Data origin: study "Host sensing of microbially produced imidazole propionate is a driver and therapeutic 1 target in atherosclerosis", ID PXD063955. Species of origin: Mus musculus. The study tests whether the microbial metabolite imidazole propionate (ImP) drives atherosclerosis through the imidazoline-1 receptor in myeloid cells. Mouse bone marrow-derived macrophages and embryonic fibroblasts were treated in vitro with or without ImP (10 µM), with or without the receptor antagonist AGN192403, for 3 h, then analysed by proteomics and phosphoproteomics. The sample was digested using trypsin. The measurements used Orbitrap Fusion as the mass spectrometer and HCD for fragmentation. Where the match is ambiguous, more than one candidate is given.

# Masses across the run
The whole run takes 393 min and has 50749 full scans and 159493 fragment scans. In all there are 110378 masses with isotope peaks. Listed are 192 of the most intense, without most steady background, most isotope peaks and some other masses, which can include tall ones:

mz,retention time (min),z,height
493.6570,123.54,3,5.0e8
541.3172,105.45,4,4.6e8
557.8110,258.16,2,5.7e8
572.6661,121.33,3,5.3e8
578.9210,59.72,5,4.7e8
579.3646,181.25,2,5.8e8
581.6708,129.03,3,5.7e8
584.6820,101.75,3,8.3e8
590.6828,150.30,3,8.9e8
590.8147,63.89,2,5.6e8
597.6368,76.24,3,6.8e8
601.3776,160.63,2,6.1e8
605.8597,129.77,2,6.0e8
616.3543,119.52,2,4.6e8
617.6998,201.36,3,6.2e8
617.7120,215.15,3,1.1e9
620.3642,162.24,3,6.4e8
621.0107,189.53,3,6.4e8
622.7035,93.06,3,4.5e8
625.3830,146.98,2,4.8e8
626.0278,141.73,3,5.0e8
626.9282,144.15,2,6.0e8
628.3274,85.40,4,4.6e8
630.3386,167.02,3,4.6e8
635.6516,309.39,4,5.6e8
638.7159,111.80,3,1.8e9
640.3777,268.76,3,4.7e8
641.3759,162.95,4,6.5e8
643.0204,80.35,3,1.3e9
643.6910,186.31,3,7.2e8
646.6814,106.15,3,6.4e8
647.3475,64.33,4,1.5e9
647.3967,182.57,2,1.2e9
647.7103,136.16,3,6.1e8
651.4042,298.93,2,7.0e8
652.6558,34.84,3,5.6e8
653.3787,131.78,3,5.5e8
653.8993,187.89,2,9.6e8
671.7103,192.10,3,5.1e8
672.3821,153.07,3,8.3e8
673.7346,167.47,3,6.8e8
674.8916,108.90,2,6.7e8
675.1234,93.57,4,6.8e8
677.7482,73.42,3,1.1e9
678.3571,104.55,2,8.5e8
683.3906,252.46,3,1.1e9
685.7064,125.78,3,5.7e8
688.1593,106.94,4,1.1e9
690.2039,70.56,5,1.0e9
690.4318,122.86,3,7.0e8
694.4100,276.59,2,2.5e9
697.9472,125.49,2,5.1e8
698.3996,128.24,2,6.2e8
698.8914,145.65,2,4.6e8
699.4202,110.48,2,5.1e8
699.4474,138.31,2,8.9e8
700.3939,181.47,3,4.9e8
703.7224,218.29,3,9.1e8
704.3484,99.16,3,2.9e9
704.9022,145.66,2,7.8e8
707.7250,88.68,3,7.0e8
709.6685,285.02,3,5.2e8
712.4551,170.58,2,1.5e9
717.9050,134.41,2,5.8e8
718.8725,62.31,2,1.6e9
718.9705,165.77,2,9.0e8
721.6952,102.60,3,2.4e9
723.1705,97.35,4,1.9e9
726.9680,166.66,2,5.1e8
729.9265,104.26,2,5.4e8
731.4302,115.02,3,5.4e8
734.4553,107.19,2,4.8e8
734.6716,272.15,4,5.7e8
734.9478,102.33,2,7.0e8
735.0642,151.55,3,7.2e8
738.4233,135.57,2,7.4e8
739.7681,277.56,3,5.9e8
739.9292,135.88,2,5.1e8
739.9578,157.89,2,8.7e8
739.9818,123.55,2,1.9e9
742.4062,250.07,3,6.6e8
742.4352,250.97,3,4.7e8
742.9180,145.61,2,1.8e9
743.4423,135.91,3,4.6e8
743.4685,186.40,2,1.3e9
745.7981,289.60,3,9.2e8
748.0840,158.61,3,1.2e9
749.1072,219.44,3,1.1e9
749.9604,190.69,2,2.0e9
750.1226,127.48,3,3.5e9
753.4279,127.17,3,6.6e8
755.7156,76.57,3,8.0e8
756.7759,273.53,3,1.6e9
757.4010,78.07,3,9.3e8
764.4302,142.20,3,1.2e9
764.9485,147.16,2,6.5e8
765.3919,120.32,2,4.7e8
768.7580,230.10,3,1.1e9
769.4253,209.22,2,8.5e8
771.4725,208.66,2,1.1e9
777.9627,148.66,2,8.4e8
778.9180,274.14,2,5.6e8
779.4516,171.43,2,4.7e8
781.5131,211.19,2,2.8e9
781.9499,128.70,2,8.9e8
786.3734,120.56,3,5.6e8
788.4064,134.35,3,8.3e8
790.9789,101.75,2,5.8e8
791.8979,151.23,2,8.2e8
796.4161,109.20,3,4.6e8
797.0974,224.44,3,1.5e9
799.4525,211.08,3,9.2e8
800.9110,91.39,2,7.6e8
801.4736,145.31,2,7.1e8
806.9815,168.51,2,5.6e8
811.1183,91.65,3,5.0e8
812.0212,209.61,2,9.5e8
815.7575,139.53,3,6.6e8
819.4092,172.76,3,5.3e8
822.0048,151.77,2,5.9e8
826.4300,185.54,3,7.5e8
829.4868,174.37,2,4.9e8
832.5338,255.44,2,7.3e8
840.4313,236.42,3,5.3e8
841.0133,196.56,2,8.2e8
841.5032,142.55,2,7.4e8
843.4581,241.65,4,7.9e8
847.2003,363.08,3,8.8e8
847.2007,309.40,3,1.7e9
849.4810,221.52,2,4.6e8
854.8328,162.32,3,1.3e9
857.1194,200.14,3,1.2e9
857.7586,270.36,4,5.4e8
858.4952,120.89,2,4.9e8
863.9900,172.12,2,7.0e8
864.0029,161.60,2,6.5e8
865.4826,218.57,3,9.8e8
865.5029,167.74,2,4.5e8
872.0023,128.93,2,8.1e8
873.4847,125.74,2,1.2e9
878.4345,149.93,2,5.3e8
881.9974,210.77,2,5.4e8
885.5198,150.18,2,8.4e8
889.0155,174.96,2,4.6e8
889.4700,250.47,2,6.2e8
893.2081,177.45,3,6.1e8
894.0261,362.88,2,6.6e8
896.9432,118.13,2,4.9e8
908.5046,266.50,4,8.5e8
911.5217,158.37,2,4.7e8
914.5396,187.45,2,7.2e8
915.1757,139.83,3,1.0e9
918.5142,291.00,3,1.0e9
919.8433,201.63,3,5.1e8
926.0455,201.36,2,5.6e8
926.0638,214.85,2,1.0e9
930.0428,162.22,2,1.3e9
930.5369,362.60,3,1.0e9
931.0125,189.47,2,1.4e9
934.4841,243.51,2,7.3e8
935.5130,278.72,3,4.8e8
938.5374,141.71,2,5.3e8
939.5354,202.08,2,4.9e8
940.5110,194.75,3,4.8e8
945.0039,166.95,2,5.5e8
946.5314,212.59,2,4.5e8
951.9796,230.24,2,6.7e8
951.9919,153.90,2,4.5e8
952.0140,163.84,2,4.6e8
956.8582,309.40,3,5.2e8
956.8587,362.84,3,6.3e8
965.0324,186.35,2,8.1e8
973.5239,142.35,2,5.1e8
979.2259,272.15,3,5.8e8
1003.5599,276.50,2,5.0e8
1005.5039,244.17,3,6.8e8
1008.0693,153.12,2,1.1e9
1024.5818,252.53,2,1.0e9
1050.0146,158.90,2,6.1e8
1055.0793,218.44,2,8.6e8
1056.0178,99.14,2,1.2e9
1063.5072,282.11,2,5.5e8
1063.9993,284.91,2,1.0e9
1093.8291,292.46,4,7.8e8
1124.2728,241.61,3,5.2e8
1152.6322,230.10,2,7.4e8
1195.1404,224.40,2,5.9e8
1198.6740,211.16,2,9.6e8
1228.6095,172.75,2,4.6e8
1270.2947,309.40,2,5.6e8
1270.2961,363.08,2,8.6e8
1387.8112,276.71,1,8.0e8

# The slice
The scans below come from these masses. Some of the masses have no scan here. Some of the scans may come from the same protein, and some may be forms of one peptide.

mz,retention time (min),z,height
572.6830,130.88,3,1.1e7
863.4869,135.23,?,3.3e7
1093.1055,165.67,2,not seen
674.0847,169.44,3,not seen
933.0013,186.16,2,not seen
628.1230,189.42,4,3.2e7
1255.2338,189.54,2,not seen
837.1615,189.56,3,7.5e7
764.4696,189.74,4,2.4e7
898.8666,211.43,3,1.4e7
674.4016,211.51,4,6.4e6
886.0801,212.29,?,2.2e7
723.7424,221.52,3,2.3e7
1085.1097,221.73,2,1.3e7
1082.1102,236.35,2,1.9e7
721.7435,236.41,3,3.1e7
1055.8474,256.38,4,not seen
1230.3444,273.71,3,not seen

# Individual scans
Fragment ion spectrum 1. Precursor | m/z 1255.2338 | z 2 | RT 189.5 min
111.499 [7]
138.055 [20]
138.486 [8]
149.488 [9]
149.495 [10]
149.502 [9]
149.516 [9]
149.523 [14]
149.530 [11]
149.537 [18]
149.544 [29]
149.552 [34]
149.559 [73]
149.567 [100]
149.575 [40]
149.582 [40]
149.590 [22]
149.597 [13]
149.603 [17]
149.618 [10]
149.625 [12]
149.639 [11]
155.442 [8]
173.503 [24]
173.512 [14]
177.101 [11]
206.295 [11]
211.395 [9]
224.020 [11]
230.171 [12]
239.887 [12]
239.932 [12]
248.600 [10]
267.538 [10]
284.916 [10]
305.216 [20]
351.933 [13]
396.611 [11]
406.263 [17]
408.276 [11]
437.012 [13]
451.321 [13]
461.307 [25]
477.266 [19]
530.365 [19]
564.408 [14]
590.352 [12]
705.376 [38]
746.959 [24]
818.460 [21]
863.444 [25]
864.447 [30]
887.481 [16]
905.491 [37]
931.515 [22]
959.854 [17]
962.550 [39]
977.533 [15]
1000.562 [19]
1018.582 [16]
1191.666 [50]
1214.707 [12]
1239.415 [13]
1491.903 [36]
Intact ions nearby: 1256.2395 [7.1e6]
Identified fragments:
- cleaved tag, 305.216
- y1, 451.321
- b2, 477.266
- y2, 564.408
- b3, 590.352
- b4, 705.376
- b5, 818.460
- b6-H2O, 887.481
- b6, 905.491
- y6, 962.550
- b7-H2O, 1000.562
- b7, 1018.582
- y8, 1491.903
ID: (tmtpro)-GDLDISIPK(tmtpro)PEGDLK(tmtpro) (firm, 99%)
Source protein: AHNAK nucleoprotein (Ahnak, E9Q616)

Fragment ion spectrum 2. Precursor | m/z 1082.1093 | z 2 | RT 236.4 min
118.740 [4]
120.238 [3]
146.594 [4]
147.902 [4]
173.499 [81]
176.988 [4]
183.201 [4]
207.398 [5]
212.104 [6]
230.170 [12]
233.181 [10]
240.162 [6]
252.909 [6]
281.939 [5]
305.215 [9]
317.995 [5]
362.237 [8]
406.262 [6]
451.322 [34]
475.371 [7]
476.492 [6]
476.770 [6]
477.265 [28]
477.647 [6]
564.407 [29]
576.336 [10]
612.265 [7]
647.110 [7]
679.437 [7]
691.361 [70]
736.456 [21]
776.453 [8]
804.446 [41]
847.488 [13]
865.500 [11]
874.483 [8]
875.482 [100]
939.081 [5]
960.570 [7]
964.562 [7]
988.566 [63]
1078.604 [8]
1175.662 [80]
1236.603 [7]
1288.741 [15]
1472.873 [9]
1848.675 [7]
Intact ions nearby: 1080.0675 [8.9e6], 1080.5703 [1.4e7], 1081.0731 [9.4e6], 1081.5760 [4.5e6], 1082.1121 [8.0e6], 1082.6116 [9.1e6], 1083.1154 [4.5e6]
Identified fragments:
- PN internal, 212.104
- cleaved tag, 305.215
- b1, 362.237
- y1, 451.322
- b2, 477.265
- y2, 564.407
- b3, 576.336
- PNVEGD internal, 612.265
- y3, 679.437
- b4, 691.361
- y4, 736.456
- a5, 776.453
- b5, 804.446
- y5-H2O, 847.488
- y5, 865.500
- b6, 875.482
- a7, 960.570
- y6, 964.562
- b7, 988.566
- y7, 1078.604
- y8, 1175.662
- y9, 1288.741
- y11, 1472.873
ID: (tmtpro)-GDVDLALPNVEGDLK(tmtpro) (firm, 99%)
Source protein: AHNAK nucleoprotein (Ahnak, E9Q616)

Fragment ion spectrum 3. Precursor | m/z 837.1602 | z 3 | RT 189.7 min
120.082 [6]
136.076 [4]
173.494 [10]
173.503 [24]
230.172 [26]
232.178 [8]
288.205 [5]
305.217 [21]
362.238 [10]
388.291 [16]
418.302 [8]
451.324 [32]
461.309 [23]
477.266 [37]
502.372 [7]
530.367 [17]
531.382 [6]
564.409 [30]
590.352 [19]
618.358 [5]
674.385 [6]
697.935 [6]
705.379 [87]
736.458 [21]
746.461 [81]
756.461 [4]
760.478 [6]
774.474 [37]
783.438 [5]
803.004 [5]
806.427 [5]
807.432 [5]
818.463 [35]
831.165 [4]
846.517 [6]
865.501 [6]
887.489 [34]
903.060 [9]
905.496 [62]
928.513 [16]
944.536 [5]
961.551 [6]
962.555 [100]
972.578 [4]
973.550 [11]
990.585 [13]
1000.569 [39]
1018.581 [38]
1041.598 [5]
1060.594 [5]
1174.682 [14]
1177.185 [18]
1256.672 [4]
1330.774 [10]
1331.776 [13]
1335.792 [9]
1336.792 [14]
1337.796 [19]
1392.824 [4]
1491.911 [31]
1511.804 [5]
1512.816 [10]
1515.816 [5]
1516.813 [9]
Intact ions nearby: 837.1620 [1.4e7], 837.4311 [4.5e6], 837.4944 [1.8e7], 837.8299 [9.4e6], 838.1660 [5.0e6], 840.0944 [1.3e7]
The same neutral mass as scan 1, at another charge and at about the same time. Shared peaks include that scan's b4, b5, b6, b7, y1, y2, y6 and y8.
Identified fragments:
- cleaved tag, 305.217
- b1, 362.238
- y1, 451.324
- b2, 477.266
- PK(tmtpro)-CO internal, 502.372
- PK(tmtpro) internal, 530.367
- y2, 564.409
- b3, 590.352
- y7²⁺, 697.935
- b4, 705.379
- y4, 736.458
- y8²⁺, 746.461
- PK(tmtpro)PE internal, 756.461
- b9²⁺, 774.474
- y9²⁺, 803.004
- b5, 818.463
- parent-H2O³⁺, 831.165
- y10²⁺, 846.517
- y5, 865.501
- b6-H2O, 887.489
- y11²⁺, 903.060
- b6, 905.496
- PK(tmtpro)PEGD internal, 928.513
- y6-H2O, 944.536
- y6, 962.555
- b13²⁺, 973.550
- a7, 990.585
- b7-H2O, 1000.569
- b7, 1018.581
- y8, 1491.911
ID: (tmtpro)-GDLDISIPK(tmtpro)PEGDLK(tmtpro) (firm, 99%)
Source protein: AHNAK nucleoprotein (Ahnak, E9Q616)

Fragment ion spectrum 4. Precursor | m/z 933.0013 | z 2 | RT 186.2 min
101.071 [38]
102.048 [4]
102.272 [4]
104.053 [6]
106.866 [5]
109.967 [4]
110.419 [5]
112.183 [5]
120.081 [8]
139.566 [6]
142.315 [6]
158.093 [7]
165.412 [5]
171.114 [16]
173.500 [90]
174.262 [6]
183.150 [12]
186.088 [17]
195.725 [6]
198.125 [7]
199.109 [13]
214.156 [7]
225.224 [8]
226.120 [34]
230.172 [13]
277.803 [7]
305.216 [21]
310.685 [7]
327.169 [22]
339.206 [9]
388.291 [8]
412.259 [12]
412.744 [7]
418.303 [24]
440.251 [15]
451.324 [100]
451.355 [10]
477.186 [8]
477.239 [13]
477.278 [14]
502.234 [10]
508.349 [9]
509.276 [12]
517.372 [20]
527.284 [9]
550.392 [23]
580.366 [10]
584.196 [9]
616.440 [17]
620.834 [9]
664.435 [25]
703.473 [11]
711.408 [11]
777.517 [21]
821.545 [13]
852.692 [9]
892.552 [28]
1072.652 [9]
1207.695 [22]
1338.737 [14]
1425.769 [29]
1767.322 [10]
Identified fragments:
- immonium Q, 101.071
- immonium M, 104.053
- a2, 171.114
- b2, 199.109
- cleaved tag, 305.216
- b3, 327.169
- PQI internal, 339.206
- a4, 412.259
- b4, 440.251
- y1, 451.324
- b5-H2O, 509.276
- b5, 527.284
- y2, 550.392
- y3, 664.435
- y4, 777.517
- y5, 892.552
- y8, 1207.695
- y9, 1338.737
- y10, 1425.769
ID: TPQISMSDIDLNVK(tmtpro) (firm, 99%)
Source protein: AHNAK nucleoprotein (Ahnak, E9Q616)

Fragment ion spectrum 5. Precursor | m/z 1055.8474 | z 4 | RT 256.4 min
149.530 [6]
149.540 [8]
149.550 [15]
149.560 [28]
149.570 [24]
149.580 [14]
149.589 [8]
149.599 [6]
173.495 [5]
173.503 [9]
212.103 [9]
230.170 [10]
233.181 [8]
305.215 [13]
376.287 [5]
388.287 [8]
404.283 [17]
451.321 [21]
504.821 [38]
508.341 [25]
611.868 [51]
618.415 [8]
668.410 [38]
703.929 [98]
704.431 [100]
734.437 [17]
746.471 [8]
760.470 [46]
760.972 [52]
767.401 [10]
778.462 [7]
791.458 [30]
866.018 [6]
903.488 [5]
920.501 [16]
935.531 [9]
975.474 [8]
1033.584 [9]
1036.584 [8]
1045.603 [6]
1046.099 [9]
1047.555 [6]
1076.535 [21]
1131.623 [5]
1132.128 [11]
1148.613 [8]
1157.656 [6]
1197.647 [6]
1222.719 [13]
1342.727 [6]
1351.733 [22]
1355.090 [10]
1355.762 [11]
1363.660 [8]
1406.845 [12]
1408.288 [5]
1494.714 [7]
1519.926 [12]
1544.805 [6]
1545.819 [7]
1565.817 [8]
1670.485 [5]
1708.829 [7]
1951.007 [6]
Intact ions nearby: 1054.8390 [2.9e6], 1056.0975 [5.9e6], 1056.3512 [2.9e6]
Identified fragments:
- PN internal, 212.103
- cleaved tag, 305.215
- a1, 376.287
- b1, 404.283
- y1, 451.321
- b4²⁺, 504.821
- y2, 508.341
- b6²⁺, 611.868
- b7²⁺, 668.410
- b8²⁺, 703.929
- K(tmtpro)GDV internal, 704.431
- y4, 734.437
- b9²⁺, 760.470
- b9²⁺ M+1, 760.972
- y5, 791.458
- b11²⁺, 866.018
- y6, 920.501
- y7, 1033.584
- y14²⁺, 1045.603
- y14²⁺ M+1, 1046.099
- y16²⁺, 1131.623
- y16²⁺ M+1, 1132.128
- y8, 1148.613
- b6, 1222.719
- y20-NH3²⁺, 1342.727
- b8, 1406.845
- b9, 1519.926
- y12, 1544.805
- y12 M+1, 1545.819
ID: (tmtpro)-VK(tmtpro)GDVDLALPNVEGDLK(tmtpro)GPEIDIEGPEGK(tmtpro) (firm, 99%)
Source protein: AHNAK nucleoprotein (Ahnak, E9Q616)

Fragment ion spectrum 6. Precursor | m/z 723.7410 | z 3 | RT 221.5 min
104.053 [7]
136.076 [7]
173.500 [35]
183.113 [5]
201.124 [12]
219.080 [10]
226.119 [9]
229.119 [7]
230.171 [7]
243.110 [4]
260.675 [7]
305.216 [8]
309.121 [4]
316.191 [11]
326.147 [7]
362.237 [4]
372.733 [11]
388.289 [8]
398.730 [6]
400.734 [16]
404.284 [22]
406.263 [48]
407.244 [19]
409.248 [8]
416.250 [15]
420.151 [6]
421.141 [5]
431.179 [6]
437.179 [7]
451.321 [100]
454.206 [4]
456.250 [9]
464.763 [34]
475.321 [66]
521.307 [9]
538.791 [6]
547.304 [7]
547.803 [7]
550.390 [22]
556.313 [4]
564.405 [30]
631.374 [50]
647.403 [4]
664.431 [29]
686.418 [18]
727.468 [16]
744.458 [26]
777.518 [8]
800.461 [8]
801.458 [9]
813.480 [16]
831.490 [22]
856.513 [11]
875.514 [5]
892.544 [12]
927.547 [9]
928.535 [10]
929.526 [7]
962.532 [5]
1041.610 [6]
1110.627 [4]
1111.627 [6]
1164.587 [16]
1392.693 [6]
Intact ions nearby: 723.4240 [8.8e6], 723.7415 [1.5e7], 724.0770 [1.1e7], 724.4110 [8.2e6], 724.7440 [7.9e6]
Relative to scan 4, this peptide measures about 304.21 Da heavier. Shared peaks include scan 4's y1, y2, y3, y4 and y5. Moved by the same mass: scan 4's b3 to 631.374, b4 to 744.458, b5 to 831.490.
Identified fragments:
- immonium M, 104.053
- IS-H2O internal, 183.113
- IS internal, 201.124
- SM internal, 219.080
- PQ internal, 226.119
- DI internal, 229.119
- cleaved tag, 305.216
- b1, 406.263
- SMSD internal, 421.141
- SDID internal, 431.179
- y1, 451.321
- a2, 475.321
- y2, 550.390
- b3, 631.374
- y3-NH3, 647.403
- y3, 664.431
- b4, 744.458
- y4, 777.518
- b5-H2O, 813.480
- b5, 831.490
- y5-NH3, 875.514
- y5, 892.544
- b6, 962.532
- b8, 1164.587
- b10, 1392.693
ID: (tmtpro)-TPQISMSDIDLNVK(tmtpro) (firm, 99%)
Source protein: AHNAK nucleoprotein (Ahnak, E9Q616)

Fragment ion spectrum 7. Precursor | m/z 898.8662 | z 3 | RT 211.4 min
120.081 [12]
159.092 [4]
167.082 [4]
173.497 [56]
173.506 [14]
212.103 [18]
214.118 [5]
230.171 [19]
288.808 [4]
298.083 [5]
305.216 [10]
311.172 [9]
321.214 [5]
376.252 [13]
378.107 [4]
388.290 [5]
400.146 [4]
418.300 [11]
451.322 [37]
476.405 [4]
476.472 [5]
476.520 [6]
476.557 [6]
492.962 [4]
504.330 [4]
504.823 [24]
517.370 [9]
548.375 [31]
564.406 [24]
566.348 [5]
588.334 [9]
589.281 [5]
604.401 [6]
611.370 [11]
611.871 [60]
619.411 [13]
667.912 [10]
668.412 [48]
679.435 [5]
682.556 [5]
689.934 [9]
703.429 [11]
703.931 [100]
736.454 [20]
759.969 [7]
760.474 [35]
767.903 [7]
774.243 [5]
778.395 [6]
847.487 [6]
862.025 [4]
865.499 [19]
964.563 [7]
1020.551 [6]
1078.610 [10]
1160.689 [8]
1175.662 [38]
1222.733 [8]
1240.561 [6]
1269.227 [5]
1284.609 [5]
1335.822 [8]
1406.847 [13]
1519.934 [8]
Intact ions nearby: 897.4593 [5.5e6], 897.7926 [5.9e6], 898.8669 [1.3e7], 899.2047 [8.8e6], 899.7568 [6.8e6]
Relative to scan 2, this peptide measures about 531.37 Da heavier. Shared peaks include that scan's y1, y2, y3, y4, y5, y6, y7 and y8. Shifted by that mass: that scan's b4 to 1222.733 (b6 here), b5 to 1335.822 (b7 here), b6 to 1406.847 (b8 here), b7 to 1519.934 (b9 here).
Identified fragments:
- PN internal, 212.103
- NV internal, 214.118
- cleaved tag, 305.216
- PNV internal, 311.172
- y1, 451.322
- b4²⁺, 504.823
- y2, 564.406
- y8²⁺, 588.334
- b6²⁺, 611.871
- b7²⁺, 668.412
- y3, 679.435
- b8²⁺, 703.931
- y4, 736.454
- b9²⁺, 760.474
- y5-H2O, 847.487
- y5, 865.499
- y6, 964.563
- y7, 1078.610
- y8, 1175.662
- b6, 1222.733
- b7, 1335.822
- b8, 1406.847
- b9, 1519.934
ID: (tmtpro)-VK(tmtpro)GDVDLALPNVEGDLK(tmtpro) (firm, 99%)
Source protein: AHNAK nucleoprotein (Ahnak, E9Q616)

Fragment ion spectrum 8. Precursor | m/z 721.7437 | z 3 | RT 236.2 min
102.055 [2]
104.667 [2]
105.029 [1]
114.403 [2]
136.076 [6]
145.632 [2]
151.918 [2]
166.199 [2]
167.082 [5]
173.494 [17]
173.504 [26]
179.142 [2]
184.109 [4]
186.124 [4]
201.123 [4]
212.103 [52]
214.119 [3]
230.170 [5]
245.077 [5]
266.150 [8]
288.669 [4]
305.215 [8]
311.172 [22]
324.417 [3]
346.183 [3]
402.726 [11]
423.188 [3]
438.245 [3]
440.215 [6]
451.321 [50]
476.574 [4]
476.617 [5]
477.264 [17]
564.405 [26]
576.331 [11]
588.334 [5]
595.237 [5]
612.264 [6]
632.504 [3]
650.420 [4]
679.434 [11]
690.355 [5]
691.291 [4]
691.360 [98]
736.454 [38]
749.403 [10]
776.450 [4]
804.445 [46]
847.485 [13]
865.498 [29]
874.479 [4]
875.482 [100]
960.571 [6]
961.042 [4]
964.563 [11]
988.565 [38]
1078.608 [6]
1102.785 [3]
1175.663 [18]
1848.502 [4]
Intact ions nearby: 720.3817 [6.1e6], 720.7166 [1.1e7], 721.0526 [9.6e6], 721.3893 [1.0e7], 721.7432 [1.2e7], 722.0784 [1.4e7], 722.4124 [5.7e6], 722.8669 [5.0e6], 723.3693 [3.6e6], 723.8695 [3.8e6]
Same neutral mass as scan 2, in a different charge state and at about the same time. Shared peaks include scan 2's y1, y2, y3, y4, y5, y6, y7 and y8.
Identified fragments:
- immonium E, 102.055
- PN-CO internal, 184.109
- NV-CO internal, 186.124
- PN internal, 212.103
- NV internal, 214.119
- cleaved tag, 305.215
- PNV internal, 311.172
- PNVE internal, 440.215
- y1, 451.321
- b2, 477.264
- y2, 564.405
- b3, 576.331
- y8²⁺, 588.334
- PNVEGD internal, 612.264
- y3, 679.434
- b4, 691.360
- y4, 736.454
- a5, 776.450
- b5, 804.445
- y5-H2O, 847.485
- y5, 865.498
- b6, 875.482
- a7, 960.571
- y6, 964.563
- b7, 988.565
- y7, 1078.608
- y8, 1175.663
ID: (tmtpro)-GDVDLALPNVEGDLK(tmtpro) (firm, 99%)
Source protein: AHNAK nucleoprotein (Ahnak, E9Q616)

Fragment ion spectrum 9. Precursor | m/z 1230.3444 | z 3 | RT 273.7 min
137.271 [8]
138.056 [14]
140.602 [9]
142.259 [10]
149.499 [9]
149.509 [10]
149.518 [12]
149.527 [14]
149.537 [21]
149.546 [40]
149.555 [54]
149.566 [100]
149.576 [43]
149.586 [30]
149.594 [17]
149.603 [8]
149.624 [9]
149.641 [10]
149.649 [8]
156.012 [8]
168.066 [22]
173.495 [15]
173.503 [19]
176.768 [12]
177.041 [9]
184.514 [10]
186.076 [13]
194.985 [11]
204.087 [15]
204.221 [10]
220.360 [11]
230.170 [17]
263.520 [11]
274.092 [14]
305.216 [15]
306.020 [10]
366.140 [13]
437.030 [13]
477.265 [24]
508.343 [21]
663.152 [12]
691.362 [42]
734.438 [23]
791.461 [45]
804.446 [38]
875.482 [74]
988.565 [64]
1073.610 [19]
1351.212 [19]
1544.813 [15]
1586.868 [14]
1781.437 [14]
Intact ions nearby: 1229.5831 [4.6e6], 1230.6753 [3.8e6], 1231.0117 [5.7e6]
Relative to scan 5, the neutral mass is about 531.35 Da lighter. Recurring here: scan 5's y2, y4, y5 and y12. Moved by the same mass: scan 5's b6 to 691.362 (b4 here), b8 to 875.482 (b6 here), b9 to 988.565 (b7 here).
Identified fragments:
- cleaved tag, 305.216
- b2, 477.265
- y2, 508.343
- b4, 691.362
- y4, 734.438
- y5, 791.461
- b5, 804.446
- b6, 875.482
- b7, 988.565
- y12, 1544.813
ID: (tmtpro)-GDVDLALPNVEGDLK(tmtpro)GPEIDIEGPEGK(tmtpro) (good, 90%)
Source protein: AHNAK nucleoprotein (Ahnak, E9Q616)

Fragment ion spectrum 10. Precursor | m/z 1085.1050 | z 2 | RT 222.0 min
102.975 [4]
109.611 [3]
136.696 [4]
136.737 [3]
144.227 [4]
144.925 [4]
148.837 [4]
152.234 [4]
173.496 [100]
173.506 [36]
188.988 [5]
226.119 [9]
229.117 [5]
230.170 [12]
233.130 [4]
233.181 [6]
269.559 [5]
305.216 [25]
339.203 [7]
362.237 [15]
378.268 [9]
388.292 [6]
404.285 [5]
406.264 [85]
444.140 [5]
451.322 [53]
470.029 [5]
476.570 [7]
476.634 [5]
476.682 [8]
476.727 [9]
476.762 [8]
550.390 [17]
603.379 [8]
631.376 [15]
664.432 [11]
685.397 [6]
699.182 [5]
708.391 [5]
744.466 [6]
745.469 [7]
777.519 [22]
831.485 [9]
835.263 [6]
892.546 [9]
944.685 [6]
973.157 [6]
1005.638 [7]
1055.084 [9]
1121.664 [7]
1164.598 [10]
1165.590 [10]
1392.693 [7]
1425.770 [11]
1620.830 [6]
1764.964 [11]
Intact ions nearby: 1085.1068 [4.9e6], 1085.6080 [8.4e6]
Same neutral mass as scan 6, at another charge and at about the same time. The peaks in common include that scan's b5, b8, b10, y1, y2, y3, y4 and y5.
Identified fragments:
- PQ internal, 226.119
- DI internal, 229.117
- cleaved tag, 305.216
- PQI internal, 339.203
- a1, 378.268
- b1, 406.264
- y1, 451.322
- y2, 550.390
- a3, 603.379
- b3, 631.376
- y3, 664.432
- b4, 744.466
- y4, 777.519
- b5, 831.485
- y5, 892.546
- y6, 1005.638
- b8, 1164.598
- b10, 1392.693
- y10, 1425.770
ID: (tmtpro)-TPQISMSDIDLNVK(tmtpro) (firm, 99%)
Source protein: AHNAK nucleoprotein (Ahnak, E9Q616)

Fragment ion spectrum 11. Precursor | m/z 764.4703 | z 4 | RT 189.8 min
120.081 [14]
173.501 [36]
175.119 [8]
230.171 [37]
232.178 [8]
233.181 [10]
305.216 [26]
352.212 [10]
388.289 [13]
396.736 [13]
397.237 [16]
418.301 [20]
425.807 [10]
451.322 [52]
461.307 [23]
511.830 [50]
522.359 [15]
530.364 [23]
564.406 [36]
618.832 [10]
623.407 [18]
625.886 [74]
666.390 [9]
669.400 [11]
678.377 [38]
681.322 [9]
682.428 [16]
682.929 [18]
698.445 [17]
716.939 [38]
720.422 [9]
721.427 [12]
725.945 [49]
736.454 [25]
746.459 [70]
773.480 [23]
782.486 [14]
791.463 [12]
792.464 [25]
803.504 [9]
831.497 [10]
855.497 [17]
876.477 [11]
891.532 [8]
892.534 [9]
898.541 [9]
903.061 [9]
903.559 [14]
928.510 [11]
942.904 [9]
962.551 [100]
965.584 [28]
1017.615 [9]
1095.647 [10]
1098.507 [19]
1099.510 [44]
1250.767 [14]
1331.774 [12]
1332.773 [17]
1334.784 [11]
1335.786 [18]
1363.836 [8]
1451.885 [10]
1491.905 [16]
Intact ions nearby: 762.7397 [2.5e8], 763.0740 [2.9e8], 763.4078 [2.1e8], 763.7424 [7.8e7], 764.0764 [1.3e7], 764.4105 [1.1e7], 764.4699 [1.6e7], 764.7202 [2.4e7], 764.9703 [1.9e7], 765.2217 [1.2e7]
Relative to scan 3, the neutral mass is about 545.39 Da heavier. Shared peaks include scan 3's y1, y2, y4, y6, y8, y8²⁺ and y11²⁺. Shifted by that mass: scan 3's b4 to 1250.767 (b6 here).
Identified fragments:
- cleaved tag, 305.216
- b1, 418.301
- b2²⁺, 425.807
- y1, 451.322
- b4²⁺, 511.830
- PK(tmtpro) internal, 530.364
- y2, 564.406
- b6²⁺, 625.886
- b7²⁺, 682.428
- b7²⁺ M+1, 682.929
- b11³⁺, 698.445
- b8-H2O²⁺, 716.939
- b8²⁺, 725.945
- y4, 736.454
- y8²⁺, 746.459
- b9-H2O²⁺, 773.480
- b9²⁺, 782.486
- y11²⁺, 903.061
- y11²⁺ M+1, 903.559
- PK(tmtpro)PEGD internal, 928.510
- y6, 962.551
- b6, 1250.767
- y8, 1491.905
ID: (tmtpro)-IK(tmtpro)GDLDISIPK(tmtpro)PEGDLK(tmtpro) (firm, 99%)
Source protein: AHNAK nucleoprotein (Ahnak, E9Q616)

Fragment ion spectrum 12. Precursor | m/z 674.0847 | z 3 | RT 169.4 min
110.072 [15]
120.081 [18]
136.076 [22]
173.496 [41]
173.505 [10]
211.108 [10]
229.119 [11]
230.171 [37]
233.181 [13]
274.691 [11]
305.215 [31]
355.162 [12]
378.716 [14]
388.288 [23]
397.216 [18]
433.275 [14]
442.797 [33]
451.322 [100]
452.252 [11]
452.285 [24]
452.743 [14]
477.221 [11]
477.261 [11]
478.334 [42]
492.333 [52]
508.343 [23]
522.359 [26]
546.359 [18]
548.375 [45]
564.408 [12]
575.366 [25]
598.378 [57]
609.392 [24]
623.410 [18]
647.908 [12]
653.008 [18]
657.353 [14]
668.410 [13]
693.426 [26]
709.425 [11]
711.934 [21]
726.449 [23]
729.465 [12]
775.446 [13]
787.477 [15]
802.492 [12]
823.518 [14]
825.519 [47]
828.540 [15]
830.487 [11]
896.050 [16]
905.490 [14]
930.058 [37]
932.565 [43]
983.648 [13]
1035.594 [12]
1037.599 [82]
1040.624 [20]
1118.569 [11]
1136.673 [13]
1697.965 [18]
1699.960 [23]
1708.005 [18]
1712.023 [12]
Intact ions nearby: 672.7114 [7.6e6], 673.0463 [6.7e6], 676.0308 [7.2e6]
Identified fragments:
- immonium F, 120.081
- cleaved tag, 305.215
- b2²⁺, 442.797
- y1, 451.322
- b1, 452.285
- b3²⁺, 492.333
- b6²⁺, 647.908
- parent-NH3³⁺, 668.410
- y3-NH3, 709.425
- b7²⁺, 711.934
- y3, 726.449
- y4, 825.519
- b3, 983.648
- y6, 1037.599
- y7, 1136.673
ID: (tmtpro)-FK(tmtpro)VPDVQFK(tmtpro) (firm, 99%)
Source protein: AHNAK nucleoprotein (Ahnak, E9Q616)

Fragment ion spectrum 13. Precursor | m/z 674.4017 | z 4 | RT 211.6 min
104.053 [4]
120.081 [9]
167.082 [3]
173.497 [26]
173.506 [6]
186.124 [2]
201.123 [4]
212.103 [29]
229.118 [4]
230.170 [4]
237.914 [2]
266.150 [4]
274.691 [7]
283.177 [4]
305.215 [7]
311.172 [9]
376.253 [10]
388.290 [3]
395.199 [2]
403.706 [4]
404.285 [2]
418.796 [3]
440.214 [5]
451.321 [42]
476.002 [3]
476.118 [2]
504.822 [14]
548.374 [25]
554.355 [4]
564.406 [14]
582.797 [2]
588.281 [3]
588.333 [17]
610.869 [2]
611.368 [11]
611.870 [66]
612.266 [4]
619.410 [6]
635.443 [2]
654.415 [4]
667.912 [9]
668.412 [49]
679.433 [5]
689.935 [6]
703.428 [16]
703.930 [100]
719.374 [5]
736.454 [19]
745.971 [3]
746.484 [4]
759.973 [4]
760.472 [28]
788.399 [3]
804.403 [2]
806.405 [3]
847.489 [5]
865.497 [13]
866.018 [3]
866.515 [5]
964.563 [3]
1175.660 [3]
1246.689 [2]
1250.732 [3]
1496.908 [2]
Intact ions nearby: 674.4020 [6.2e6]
Same neutral mass as scan 7, at another charge and at about the same time. Shared peaks include that scan's y1, y2, y3, y4, y5, y6, y8 and y8²⁺.
Identified fragments:
- DL-CO internal, 201.123
- PN internal, 212.103
- DL internal, 229.118
- cleaved tag, 305.215
- PNV internal, 311.172
- b1, 404.285
- b2²⁺, 418.796
- PNVE internal, 440.214
- y1, 451.321
- b4²⁺, 504.822
- b5²⁺, 554.355
- y2, 564.406
- y8²⁺, 588.333
- b6²⁺, 611.870
- PNVEGD internal, 612.266
- b7²⁺, 668.412
- y3, 679.433
- b8²⁺, 703.930
- y4, 736.454
- b9²⁺, 760.472
- y5-H2O, 847.489
- y5, 865.497
- b11²⁺, 866.018
- b11²⁺ M+1, 866.515
- y6, 964.563
- y8, 1175.660
ID: (tmtpro)-VK(tmtpro)GDVDLALPNVEGDLK(tmtpro) (firm, 99%)
Source protein: AHNAK nucleoprotein (Ahnak, E9Q616)

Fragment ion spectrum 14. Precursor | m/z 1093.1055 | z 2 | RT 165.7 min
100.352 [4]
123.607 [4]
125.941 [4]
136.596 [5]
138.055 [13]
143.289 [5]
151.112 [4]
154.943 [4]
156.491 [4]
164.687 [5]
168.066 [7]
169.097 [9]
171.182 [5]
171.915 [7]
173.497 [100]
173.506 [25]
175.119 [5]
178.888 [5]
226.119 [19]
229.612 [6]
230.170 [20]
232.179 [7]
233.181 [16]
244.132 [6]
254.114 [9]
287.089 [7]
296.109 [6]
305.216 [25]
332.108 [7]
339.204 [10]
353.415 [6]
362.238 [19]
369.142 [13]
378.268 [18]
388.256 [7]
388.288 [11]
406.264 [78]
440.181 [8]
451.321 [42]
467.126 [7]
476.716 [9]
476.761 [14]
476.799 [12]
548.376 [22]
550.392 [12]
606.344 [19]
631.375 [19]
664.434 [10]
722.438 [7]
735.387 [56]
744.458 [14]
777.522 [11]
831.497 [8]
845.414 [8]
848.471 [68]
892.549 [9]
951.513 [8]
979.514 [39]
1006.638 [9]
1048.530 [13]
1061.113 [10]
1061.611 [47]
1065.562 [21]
Relative to scan 6, this peptide measures about 16.00 Da heavier. The peaks in common include scan 6's b3, b4, b5, y1, y2, y3, y4 and y5.
Identified fragments:
- cleaved tag, 305.216
- PQI internal, 339.204
- a1, 378.268
- b1, 406.264
- y1, 451.321
- y2, 550.392
- b3, 631.375
- y3, 664.434
- b4, 744.458
- y4, 777.522
- b5, 831.497
- y5, 892.549
- b7-NH3, 1048.530
- parent-CH4SO²⁺, 1061.113
- b7, 1065.562
ID: (tmtpro)-TPQISM(ox)SDIDLNVK(tmtpro) (firm, 99%)
Source protein: AHNAK nucleoprotein (Ahnak, E9Q616)

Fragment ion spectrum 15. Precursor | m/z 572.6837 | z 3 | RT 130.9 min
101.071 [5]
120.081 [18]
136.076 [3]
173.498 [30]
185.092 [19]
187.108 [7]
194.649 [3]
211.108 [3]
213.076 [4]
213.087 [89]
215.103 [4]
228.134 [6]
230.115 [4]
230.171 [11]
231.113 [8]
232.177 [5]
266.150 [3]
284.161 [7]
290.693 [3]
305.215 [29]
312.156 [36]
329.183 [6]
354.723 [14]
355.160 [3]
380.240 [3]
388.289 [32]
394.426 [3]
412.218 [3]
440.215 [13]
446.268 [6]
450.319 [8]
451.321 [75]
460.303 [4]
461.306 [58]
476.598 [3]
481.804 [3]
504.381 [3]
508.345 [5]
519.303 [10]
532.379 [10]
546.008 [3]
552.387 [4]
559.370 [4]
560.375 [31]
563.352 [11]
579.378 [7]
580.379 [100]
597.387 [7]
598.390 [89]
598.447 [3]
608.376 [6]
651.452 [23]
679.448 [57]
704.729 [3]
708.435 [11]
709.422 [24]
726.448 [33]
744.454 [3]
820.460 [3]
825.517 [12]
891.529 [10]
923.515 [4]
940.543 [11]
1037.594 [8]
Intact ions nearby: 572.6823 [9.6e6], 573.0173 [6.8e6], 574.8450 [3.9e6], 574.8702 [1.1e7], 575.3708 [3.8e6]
Against scan 12, the neutral mass is about 304.20 Da lighter. The peaks in common include that scan's y1, y3, y4 and y6. Moved by the same mass, divided by the ion's charge: scan 12's b2²⁺ to 290.693, b3 to 679.448.
Identified fragments:
- immonium Q, 101.071
- immonium F, 120.081
- PD-CO internal, 185.092
- DV-CO internal, 187.108
- PD internal, 213.087
- DV internal, 215.103
- VQ internal, 228.134
- b2²⁺, 290.693
- cleaved tag, 305.215
- VPD internal, 312.156
- b4-NH3²⁺, 380.240
- PDVQ internal, 440.215
- b5²⁺, 446.268
- y1, 451.321
- K(tmtpro)V-CO internal, 504.381
- y6²⁺, 519.303
- K(tmtpro)V internal, 532.379
- a2, 552.387
- b2-NH3, 563.352
- b2, 580.379
- y2, 598.390
- a3, 651.452
- b3, 679.448
- y3-H2O, 708.435
- y3-NH3, 709.422
- y3, 726.448
- K(tmtpro)VPD internal, 744.454
- y4, 825.517
- b5, 891.529
- y5-NH3, 923.515
- y5, 940.543
- y6, 1037.594
ID: FK(tmtpro)VPDVQFK(tmtpro) (firm, 99%)
Source protein: AHNAK nucleoprotein (Ahnak, E9Q616)

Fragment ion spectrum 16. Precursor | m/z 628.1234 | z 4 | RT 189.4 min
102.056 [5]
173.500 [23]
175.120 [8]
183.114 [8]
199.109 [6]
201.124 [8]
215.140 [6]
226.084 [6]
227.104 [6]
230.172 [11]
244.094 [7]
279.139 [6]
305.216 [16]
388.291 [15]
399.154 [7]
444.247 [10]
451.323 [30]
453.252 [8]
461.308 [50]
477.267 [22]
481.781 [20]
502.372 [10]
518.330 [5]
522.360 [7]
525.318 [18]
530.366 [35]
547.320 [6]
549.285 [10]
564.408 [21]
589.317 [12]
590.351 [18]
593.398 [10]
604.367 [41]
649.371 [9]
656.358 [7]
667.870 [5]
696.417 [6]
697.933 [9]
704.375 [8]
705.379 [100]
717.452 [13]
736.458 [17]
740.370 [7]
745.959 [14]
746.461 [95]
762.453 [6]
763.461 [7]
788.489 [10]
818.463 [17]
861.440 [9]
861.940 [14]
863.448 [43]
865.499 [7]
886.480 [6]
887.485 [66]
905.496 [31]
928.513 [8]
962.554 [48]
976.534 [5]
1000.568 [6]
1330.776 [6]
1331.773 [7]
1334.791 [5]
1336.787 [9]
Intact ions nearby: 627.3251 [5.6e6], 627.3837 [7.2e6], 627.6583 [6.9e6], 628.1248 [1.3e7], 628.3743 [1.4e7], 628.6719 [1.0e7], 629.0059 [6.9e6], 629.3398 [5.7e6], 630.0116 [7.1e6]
The same neutral mass as scan 3, at another charge and at about the same time. The peaks in common include that scan's b6, y1, y2, y4, y5, y6, y7²⁺ and y8²⁺.
Identified fragments:
- immonium E, 102.056
- IS-H2O internal, 183.114
- PE-CO internal, 199.109
- IS internal, 201.124
- PE internal, 227.104
- cleaved tag, 305.216
- PEGD internal, 399.154
- y1, 451.323
- b2, 477.267
- y6²⁺, 481.781
- PK(tmtpro)-CO internal, 502.372
- PK(tmtpro) internal, 530.366
- y2, 564.408
- b3, 590.351
- y7²⁺, 697.933
- b4, 705.379
- y4, 736.458
- y8²⁺, 746.461
- b5, 818.463
- y5, 865.499
- b6-H2O, 887.485
- b6, 905.496
- PK(tmtpro)PEGD internal, 928.513
- y6, 962.554
- b7-H2O, 1000.568
ID: (tmtpro)-GDLDISIPK(tmtpro)PEGDLK(tmtpro) (firm, 99%)
Source protein: AHNAK nucleoprotein (Ahnak, E9Q616)

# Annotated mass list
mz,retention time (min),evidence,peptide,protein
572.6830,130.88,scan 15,FK(tmtpro)VPDVQFK(tmtpro),Ahnak
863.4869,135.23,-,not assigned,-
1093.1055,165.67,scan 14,(tmtpro)-TPQISM(ox)SDIDLNVK(tmtpro),Ahnak
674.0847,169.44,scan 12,(tmtpro)-FK(tmtpro)VPDVQFK(tmtpro),Ahnak
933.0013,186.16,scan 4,TPQISMSDIDLNVK(tmtpro),Ahnak
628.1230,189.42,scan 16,(tmtpro)-GDLDISIPK(tmtpro)PEGDLK(tmtpro),Ahnak
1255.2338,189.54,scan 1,(tmtpro)-GDLDISIPK(tmtpro)PEGDLK(tmtpro),Ahnak
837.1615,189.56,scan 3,(tmtpro)-GDLDISIPK(tmtpro)PEGDLK(tmtpro),Ahnak
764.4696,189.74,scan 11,(tmtpro)-IK(tmtpro)GDLDISIPK(tmtpro)PEGDLK(tmtpro),Ahnak
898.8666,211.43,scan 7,(tmtpro)-VK(tmtpro)GDVDLALPNVEGDLK(tmtpro),Ahnak
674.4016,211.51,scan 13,(tmtpro)-VK(tmtpro)GDVDLALPNVEGDLK(tmtpro),Ahnak
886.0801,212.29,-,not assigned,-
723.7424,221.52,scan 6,(tmtpro)-TPQISMSDIDLNVK(tmtpro),Ahnak
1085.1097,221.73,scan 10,(tmtpro)-TPQISMSDIDLNVK(tmtpro),Ahnak
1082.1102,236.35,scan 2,(tmtpro)-GDVDLALPNVEGDLK(tmtpro),Ahnak
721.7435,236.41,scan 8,(tmtpro)-GDVDLALPNVEGDLK(tmtpro),Ahnak
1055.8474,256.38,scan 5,(tmtpro)-VK(tmtpro)GDVDLALPNVEGDLK(tmtpro)GPEIDIEGPEGK(tmtpro),Ahnak
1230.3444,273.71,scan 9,(tmtpro)-GDVDLALPNVEGDLK(tmtpro)GPEIDIEGPEGK(tmtpro),Ahnak

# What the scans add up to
- Scans 1, 2, 3, 4, 5, 6, 7, 8, 9, 10, 11, 12, 13, 14, 15 and 16: 8 peptides of AHNAK nucleoprotein (Ahnak, E9Q616). These scans cover residues 4251-4279, 4285-4307 and 4311-4327 of its 5656 residues.